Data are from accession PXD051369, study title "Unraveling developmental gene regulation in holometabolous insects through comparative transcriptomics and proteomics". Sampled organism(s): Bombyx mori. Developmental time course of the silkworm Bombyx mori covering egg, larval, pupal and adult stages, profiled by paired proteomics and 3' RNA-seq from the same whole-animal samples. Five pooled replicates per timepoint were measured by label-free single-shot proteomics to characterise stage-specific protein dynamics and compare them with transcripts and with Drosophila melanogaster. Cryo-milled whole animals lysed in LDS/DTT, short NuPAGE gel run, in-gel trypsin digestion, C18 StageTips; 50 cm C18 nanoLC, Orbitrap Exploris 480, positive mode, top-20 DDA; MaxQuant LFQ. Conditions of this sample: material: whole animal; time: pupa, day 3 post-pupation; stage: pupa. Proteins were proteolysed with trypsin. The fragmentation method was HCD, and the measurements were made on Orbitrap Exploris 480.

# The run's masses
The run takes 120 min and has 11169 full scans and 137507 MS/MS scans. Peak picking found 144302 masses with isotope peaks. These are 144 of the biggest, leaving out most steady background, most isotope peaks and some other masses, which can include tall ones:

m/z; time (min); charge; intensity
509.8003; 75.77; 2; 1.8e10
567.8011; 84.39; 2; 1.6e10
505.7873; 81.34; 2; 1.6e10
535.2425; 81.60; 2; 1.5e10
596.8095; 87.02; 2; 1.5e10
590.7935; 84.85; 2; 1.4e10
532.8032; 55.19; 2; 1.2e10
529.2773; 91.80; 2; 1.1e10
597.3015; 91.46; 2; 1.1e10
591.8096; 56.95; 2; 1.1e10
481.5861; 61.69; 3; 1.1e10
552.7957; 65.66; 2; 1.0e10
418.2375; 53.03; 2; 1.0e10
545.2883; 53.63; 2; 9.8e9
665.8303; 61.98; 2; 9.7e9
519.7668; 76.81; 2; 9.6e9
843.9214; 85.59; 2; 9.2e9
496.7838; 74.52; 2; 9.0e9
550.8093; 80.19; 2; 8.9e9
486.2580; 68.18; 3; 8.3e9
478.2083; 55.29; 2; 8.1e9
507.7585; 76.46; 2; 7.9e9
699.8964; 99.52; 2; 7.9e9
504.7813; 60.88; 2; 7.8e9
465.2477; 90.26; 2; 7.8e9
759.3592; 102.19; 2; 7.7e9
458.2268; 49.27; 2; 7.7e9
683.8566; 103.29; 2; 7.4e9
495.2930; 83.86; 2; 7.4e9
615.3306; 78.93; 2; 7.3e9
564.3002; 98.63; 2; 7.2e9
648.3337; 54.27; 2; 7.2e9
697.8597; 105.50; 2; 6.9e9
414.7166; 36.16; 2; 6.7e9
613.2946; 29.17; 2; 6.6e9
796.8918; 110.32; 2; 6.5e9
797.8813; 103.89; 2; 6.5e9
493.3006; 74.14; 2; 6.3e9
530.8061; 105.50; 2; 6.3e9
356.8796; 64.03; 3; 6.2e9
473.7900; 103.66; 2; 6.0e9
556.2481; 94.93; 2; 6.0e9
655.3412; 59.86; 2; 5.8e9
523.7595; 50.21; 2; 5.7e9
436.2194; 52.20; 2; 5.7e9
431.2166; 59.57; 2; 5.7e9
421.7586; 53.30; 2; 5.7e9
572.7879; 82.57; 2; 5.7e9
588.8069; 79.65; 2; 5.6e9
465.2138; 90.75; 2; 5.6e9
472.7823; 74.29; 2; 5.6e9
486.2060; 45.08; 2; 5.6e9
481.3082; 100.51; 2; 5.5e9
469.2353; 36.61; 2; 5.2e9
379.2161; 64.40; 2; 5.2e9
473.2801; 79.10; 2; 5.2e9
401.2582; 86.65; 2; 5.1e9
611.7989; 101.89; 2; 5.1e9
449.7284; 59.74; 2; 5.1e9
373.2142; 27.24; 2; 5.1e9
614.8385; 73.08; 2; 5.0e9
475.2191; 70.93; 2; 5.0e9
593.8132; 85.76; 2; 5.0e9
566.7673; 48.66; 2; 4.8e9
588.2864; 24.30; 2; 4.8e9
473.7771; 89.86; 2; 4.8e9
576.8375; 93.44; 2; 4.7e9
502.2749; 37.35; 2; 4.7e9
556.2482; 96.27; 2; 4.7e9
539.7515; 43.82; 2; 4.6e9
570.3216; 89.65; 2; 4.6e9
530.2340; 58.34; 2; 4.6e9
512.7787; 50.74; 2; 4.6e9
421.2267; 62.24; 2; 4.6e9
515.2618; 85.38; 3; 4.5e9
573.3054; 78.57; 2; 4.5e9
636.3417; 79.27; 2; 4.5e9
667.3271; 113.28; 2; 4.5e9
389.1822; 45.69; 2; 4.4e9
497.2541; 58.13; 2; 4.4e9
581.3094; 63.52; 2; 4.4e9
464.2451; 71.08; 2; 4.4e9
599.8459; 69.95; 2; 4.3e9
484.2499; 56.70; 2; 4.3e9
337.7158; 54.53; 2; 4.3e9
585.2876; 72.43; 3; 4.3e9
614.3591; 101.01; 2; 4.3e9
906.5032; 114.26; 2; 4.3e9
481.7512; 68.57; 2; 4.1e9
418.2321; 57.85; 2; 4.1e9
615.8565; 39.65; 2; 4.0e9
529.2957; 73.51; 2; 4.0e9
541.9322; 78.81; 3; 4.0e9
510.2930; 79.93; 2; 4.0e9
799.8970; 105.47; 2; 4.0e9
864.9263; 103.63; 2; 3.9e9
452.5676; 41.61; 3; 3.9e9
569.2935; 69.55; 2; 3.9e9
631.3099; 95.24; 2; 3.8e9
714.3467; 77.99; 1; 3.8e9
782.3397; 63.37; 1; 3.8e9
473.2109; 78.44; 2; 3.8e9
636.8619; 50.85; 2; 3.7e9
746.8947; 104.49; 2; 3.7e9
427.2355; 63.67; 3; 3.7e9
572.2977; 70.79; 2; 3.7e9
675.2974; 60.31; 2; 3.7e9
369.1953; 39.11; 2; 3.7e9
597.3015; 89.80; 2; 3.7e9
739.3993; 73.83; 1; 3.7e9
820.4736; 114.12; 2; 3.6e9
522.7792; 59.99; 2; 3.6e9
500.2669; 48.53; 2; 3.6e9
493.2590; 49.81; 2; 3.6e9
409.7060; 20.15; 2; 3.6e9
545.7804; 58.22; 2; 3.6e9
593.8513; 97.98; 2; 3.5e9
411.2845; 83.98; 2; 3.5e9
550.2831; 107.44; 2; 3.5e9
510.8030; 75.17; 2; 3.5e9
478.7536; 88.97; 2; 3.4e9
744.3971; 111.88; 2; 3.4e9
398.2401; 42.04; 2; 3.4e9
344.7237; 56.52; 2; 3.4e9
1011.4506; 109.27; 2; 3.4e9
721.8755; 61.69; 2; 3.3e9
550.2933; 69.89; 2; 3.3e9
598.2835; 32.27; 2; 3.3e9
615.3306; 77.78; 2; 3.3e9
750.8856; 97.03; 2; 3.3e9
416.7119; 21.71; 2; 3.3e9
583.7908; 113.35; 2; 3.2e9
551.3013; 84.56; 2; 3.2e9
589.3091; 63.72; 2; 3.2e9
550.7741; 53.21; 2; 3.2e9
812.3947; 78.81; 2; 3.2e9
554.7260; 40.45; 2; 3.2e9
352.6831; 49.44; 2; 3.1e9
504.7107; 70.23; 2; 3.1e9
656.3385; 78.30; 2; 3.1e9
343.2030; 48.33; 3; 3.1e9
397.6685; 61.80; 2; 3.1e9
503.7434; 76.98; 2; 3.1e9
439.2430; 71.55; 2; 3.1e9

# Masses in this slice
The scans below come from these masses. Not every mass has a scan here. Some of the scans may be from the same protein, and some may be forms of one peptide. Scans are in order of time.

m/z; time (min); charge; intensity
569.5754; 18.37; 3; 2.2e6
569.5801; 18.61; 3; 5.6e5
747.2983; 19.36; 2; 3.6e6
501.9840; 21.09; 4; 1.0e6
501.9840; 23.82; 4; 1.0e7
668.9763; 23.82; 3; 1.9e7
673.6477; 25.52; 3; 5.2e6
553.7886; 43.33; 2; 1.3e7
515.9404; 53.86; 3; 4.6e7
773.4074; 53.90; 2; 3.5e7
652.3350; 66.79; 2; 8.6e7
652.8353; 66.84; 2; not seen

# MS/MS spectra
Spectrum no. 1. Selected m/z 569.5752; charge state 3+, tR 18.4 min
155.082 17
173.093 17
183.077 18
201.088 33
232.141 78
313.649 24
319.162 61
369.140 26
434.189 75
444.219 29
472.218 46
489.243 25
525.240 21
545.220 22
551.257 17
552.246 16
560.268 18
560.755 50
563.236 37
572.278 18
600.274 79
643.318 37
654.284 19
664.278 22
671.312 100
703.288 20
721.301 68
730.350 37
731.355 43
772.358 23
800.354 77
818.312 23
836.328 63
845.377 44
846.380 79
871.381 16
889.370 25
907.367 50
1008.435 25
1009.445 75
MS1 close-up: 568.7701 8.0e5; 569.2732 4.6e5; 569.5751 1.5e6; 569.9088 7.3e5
Peak identities:
319.162  y3 +GDK
434.189  y4 +D
563.236  y5 +E
664.278  y6 +T
721.301  y7 +G
836.328  y8 +D
907.367  y9 +A
472.218  b4
600.274  b5 +Q
671.312  b6 +A
800.354  b7 +E
545.220  y5-H2O
703.288  y7-H2O
818.312  y8-H2O
654.284  b6-NH3
643.318  a6
772.358  a7
173.093  int(AE-CO)
183.077  int(AE-H2O)
201.088  int(AE)
Candidates, best first: {"GREEQAEADGTEDGDK": 0.99}
Probable co-eluting peptide: KYDGTQPDGR [z=2] - y2 232.141, y4 444.219, y5 572.278, y7 730.350, y8 845.377, y9 1008.435

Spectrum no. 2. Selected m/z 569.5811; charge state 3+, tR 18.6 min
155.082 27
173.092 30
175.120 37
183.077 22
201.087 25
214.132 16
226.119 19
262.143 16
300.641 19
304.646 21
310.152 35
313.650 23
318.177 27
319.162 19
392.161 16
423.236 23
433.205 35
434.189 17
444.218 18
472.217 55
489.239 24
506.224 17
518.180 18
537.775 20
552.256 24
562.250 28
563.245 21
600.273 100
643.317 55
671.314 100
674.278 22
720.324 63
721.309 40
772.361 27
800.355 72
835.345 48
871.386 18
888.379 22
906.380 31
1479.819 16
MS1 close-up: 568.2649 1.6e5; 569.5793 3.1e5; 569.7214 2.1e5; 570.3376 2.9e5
Same precursor as scan 1 and at about the same time. Shared peaks include that scan's b4, b5, b6, b7, y3, y4 and y7.
Peak identities:
262.143  y2 +DK
319.162  y3 +G
434.189  y4 +D
721.309  y7 +GTE
214.132  b2 +GR
472.217  b4 +EE
600.273  b5 +Q
300.641  b5²⁺
671.314  b6 +A
800.355  b7 +E
871.386  b8 +A
392.161  b7-NH3²⁺
444.218  a4
643.317  a6
772.361  a7
Candidates, best first: {"GREEQAEADGTEDGDK": 0.90}

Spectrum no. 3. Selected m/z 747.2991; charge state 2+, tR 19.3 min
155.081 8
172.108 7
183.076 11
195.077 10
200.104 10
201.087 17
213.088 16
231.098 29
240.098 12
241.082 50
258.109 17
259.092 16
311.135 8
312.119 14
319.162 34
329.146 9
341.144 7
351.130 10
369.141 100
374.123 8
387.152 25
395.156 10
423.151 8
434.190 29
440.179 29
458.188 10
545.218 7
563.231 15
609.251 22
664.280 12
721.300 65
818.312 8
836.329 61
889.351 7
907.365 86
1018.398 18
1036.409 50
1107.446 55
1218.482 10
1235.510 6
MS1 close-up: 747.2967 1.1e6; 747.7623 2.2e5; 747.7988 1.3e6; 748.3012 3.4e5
Against scan 1, this peptide measures about 213.12 Da lighter. Recurring here: that scan's y3, y4, y5, y6, y7, y8 and y9. Shifted by that mass: that scan's b4 to 259.092 (b2 here), b5 to 387.152 (b3 here), b6 to 458.188 (b4 here).
Peak identities:
319.162  y3 +GDK
434.190  y4 +D
563.231  y5 +E
664.280  y6 +T
721.300  y7 +G
836.329  y8 +D
907.365  y9 +A
1036.409  y10 +E
1107.446  y11 +A
1235.510  y12 +Q
259.092  b2 +EE
387.152  b3 +Q
458.188  b4 +A
545.218  y5-H2O
818.312  y8-H2O
889.351  y9-H2O
1018.398  y10-H2O
1218.482  y12-NH3
609.251  y12-H2O²⁺
241.082  b2-H2O
369.141  b3-H2O
440.179  b4-H2O
231.098  a2
172.108  int(QA-CO)
183.076  int(AE-H2O)
200.104  int(QA)
201.087  int(AE)
240.098  int(EQ-H2O)
258.109  int(EQ)
311.135  int(EQA-H2O)
329.146  int(EQA)
Candidates, best first: {"EEQAEADGTEDGDK": 0.99}

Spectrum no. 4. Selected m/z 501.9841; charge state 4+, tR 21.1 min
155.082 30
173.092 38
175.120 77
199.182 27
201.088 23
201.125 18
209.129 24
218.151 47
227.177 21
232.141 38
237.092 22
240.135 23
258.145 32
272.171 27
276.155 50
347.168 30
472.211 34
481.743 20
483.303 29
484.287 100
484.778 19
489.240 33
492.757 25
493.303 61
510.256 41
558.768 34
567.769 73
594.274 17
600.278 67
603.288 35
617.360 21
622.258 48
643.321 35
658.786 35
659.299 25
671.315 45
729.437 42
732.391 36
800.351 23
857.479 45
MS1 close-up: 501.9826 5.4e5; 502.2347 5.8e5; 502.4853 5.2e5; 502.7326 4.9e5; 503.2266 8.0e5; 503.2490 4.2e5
Against scan 2, this peptide measures about 298.19 Da heavier. The peaks in common include that scan's b4, b5, b6 and b7. Moved by the same mass: scan 2's y3 to 617.360 (y6 here), y4 to 732.391 (y7 here).
Peak identities:
218.151  y2 +AK
617.360  y6
732.391  y7 +D
481.743  y9²⁺ +TE
510.256  y10²⁺ +G
567.769  y11²⁺ +D
603.288  y12²⁺ +A
472.211  b4
600.278  b5 +Q
671.315  b6 +A
800.351  b7 +E
201.125  y2-NH3
558.768  y11-H2O²⁺
659.299  y13-NH3²⁺
643.321  a6
Candidates, best first: {"GREEQAEADGTEDGDKVAK": 0.99}

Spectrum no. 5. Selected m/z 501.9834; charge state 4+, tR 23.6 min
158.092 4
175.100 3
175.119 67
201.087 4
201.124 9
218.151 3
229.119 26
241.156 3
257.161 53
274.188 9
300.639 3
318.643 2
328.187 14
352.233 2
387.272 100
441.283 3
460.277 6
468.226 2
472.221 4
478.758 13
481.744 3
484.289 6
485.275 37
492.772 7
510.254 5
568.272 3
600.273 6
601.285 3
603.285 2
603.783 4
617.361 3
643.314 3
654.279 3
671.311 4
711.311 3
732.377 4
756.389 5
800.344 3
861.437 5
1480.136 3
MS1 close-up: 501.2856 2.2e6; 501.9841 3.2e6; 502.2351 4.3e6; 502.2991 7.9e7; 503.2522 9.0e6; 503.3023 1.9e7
The same precursor as scan 4, but 2 min later. The peaks in common include scan 4's b6, b7, y2, y6, y7, y9²⁺, y10²⁺ and y12²⁺.
Peak identities:
218.151  y2 +AK
617.361  y6
732.377  y7 +D
861.437  y8 +E
481.744  y9²⁺ +T
510.254  y10²⁺ +G
603.285  y12²⁺ +AD
472.221  b4
600.273  b5 +Q
300.639  b5²⁺
671.311  b6 +A
800.344  b7 +E
201.124  y2-NH3
654.279  b6-NH3
643.314  a6
Candidates, best first: {"GREEQAEADGTEDGDKVAK": 0.90}

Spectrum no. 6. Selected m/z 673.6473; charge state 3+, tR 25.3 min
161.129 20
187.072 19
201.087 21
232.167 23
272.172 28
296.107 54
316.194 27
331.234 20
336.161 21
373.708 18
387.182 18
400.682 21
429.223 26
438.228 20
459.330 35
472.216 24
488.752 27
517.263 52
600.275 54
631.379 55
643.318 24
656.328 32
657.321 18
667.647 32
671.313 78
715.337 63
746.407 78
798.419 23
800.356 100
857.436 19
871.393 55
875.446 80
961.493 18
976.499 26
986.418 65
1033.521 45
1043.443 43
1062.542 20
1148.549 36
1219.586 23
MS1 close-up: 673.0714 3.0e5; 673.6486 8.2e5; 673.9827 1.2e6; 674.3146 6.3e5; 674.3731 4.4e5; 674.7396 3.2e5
Peak identities: none
Candidates, best first: unassigned

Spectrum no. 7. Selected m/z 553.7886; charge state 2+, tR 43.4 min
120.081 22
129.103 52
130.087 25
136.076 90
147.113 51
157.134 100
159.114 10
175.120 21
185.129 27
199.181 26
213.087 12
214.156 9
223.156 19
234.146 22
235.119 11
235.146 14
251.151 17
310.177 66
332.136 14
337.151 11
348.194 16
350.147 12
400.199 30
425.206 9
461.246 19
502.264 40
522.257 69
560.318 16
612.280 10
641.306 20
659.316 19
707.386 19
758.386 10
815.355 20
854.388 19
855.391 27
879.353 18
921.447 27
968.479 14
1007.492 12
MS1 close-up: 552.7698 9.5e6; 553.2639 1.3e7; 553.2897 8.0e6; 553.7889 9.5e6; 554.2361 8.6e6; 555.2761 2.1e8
Peak identities:
147.113  y1 +K
310.177  y2 +Y
425.206  y3 +D
522.257  y4 +P
659.316  y5 +H
758.386  y6 +V
921.447  y7 +Y
185.129  b2 +AI
348.194  b3 +Y
129.103  y1-H2O
130.087  y1-NH3
641.306  y5-H2O
157.134  a2
213.087  int(PD)
235.119  int(HP)
350.147  int(HPD)
400.199  int(YVH)
136.076  imm(Y)
Candidates, best first: {"AIYVHPDYK with an M+1 precursor": 0.90}
Probable co-eluting peptide: VGNEFVTQGR [z=2] - y1 175.120, y4 461.246, y5 560.318, y6 707.386, y9 1007.492

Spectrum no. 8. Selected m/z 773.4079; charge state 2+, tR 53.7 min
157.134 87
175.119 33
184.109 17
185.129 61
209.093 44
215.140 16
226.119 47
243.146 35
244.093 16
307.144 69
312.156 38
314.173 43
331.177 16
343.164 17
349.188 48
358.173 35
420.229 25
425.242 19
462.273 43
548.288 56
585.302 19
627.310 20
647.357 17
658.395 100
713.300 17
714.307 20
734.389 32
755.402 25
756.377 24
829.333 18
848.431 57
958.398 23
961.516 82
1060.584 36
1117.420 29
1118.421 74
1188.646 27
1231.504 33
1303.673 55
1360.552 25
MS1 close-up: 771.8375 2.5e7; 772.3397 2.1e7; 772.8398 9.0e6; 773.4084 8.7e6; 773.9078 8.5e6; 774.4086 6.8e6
Peak identities:
307.144  y2 +C(cam)K
420.229  y3 +L
548.288  y5 +GA
647.357  y6 +V
734.389  y7 +S
848.431  y8 +N
961.516  y9 +I
1060.584  y10 +V
1188.646  y11 +Q
1303.673  y12 +D
243.146  b2 +NK
358.173  b3 +D
585.302  b5 +QV
226.119  b2-NH3
343.164  int(DQV)
Candidates, best first: {"NKDQVINSVGALC(cam)K": 0.99}

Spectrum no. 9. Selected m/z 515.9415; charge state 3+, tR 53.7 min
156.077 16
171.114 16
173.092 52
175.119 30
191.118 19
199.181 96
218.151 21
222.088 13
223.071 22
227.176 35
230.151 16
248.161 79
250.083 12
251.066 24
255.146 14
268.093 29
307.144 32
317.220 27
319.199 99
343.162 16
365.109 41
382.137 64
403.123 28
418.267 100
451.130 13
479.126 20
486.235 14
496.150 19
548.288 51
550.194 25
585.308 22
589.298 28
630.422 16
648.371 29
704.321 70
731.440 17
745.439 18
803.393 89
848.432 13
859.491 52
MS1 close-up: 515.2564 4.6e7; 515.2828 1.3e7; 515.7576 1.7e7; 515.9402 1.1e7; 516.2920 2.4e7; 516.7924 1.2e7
Same neutral mass as scan 8, in a different charge state and at about the same time. The peaks in common include scan 8's b5, y2, y5 and y8.
Peak identities:
307.144  y2 +C(cam)K
548.288  y5 +GAL
848.432  y8 +NSV
486.235  b4
585.308  b5 +V
Candidates, best first: {"NKDQVINSVGALC(cam)K": 0.90}

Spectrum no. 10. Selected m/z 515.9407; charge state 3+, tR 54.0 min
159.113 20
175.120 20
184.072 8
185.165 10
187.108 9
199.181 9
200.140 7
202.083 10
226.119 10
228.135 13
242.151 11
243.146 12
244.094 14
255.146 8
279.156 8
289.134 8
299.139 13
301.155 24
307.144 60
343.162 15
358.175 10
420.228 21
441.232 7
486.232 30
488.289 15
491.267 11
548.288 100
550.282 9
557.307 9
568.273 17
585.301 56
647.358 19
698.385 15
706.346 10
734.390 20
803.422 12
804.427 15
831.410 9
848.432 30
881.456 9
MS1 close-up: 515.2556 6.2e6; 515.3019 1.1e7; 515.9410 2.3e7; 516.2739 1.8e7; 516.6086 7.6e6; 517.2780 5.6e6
The same neutral mass as scan 8, in a different charge state and at about the same time. The peaks in common include scan 8's b3, b5, y2, y3, y5, y6, y7 and y8.
Peak identities:
307.144  y2 +C(cam)K
420.228  y3 +L
491.267  y4 +A
548.288  y5 +G
647.358  y6 +V
734.390  y7 +S
848.432  y8 +N
243.146  b2 +NK
358.175  b3 +D
486.232  b4 +Q
585.301  b5 +V
698.385  b6 +I
289.134  y2-H2O
831.410  y8-NH3
226.119  b2-NH3
568.273  b5-NH3
881.456  b8-H2O
441.232  b8-H2O²⁺
557.307  a5
159.113  int(SV-CO)
184.072  int(NS-H2O)
187.108  int(SV)
200.140  int(QV-CO)
202.083  int(NS)
228.135  int(QV)
242.151  int(GAL)
244.094  int(DQ)
343.162  int(DQV)
Candidates, best first: {"NKDQVINSVGALC(cam)K": 0.99}

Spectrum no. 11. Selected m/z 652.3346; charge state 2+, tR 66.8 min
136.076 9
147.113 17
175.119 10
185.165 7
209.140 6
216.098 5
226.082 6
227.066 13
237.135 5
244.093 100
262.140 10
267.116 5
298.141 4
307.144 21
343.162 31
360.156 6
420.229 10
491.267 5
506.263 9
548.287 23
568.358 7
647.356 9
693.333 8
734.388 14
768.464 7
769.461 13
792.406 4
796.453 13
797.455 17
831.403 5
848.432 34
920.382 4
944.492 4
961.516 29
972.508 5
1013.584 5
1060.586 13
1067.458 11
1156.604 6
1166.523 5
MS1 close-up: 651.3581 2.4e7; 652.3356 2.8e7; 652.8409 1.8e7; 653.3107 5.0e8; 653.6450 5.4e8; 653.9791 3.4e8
Against scan 10, the neutral mass is about 242.15 Da lighter. Shared peaks include scan 10's y2, y3, y4, y5, y6, y7 and y8. Moved by the same mass: that scan's b4 to 244.093 (b2 here), b5 to 343.162 (b3 here).
Peak identities:
147.113  y1 +K
307.144  y2 +C(cam)
420.229  y3 +L
491.267  y4 +A
548.287  y5 +G
647.356  y6 +V
734.388  y7 +S
848.432  y8 +N
961.516  y9 +I
1060.586  y10 +V
244.093  b2 +DQ
343.162  b3 +V
831.403  y8-NH3
944.492  y9-NH3
226.082  b2-H2O
227.066  b2-NH3
216.098  a2
Candidates, best first: {"DQVINSVGALC(cam)K": 0.90}
Probable co-eluting peptide: HVGDLGNVVFDENHYSR [z=3] - y1 175.119, b2 237.135, b7 693.333, b8 792.406, y7 920.382, y8 1067.458, y9 1166.523

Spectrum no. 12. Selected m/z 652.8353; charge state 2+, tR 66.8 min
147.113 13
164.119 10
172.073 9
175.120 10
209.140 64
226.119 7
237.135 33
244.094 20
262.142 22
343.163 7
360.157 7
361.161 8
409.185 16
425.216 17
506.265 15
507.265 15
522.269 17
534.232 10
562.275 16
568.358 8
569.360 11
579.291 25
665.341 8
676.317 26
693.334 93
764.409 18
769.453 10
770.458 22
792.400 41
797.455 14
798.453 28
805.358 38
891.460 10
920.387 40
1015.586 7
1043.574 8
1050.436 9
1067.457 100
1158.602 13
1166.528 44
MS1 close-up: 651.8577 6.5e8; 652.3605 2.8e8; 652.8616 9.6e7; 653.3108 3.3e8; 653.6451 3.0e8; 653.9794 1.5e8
Peak identities: none
Candidates, best first: no peptide assigned

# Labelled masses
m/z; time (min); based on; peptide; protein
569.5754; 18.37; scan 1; GREEQAEADGTEDGDK; Myosin heavy chain, muscle (A0A8R2LWM4)
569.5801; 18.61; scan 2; GREEQAEADGTEDGDK; Myosin heavy chain, muscle (A0A8R2LWM4)
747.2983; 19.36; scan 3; EEQAEADGTEDGDK; Myosin heavy chain, muscle (A0A8R2LWM4)
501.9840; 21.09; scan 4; GREEQAEADGTEDGDKVAK; Myosin heavy chain, muscle (A0A8R2LWM4)
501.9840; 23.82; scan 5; GREEQAEADGTEDGDKVAK; Myosin heavy chain, muscle (A0A8R2LWM4)
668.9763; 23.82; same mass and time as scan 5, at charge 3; GREEQAEADGTEDGDKVAK; Myosin heavy chain, muscle (A0A8R2LWM4)
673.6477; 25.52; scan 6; unknown; -
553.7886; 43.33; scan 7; AIYVHPDYK with an M+1 precursor; Acrosin (A0A8R1WJ15)
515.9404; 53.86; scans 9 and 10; NKDQVINSVGALC(cam)K; Myosin heavy chain, muscle (A0A8R2LWM4)
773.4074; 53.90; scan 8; NKDQVINSVGALC(cam)K; Myosin heavy chain, muscle (A0A8R2LWM4)
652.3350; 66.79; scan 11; DQVINSVGALC(cam)K; Myosin heavy chain, muscle (A0A8R2LWM4)
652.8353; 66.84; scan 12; unknown; -

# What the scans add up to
- Scans 1, 2, 3, 4, 5, 8, 9, 10 and 11: 5 peptides of Myosin heavy chain, muscle (A0A8R2LWM4). These scans cover residues 368-386 and 416-429 of its 1965 residues.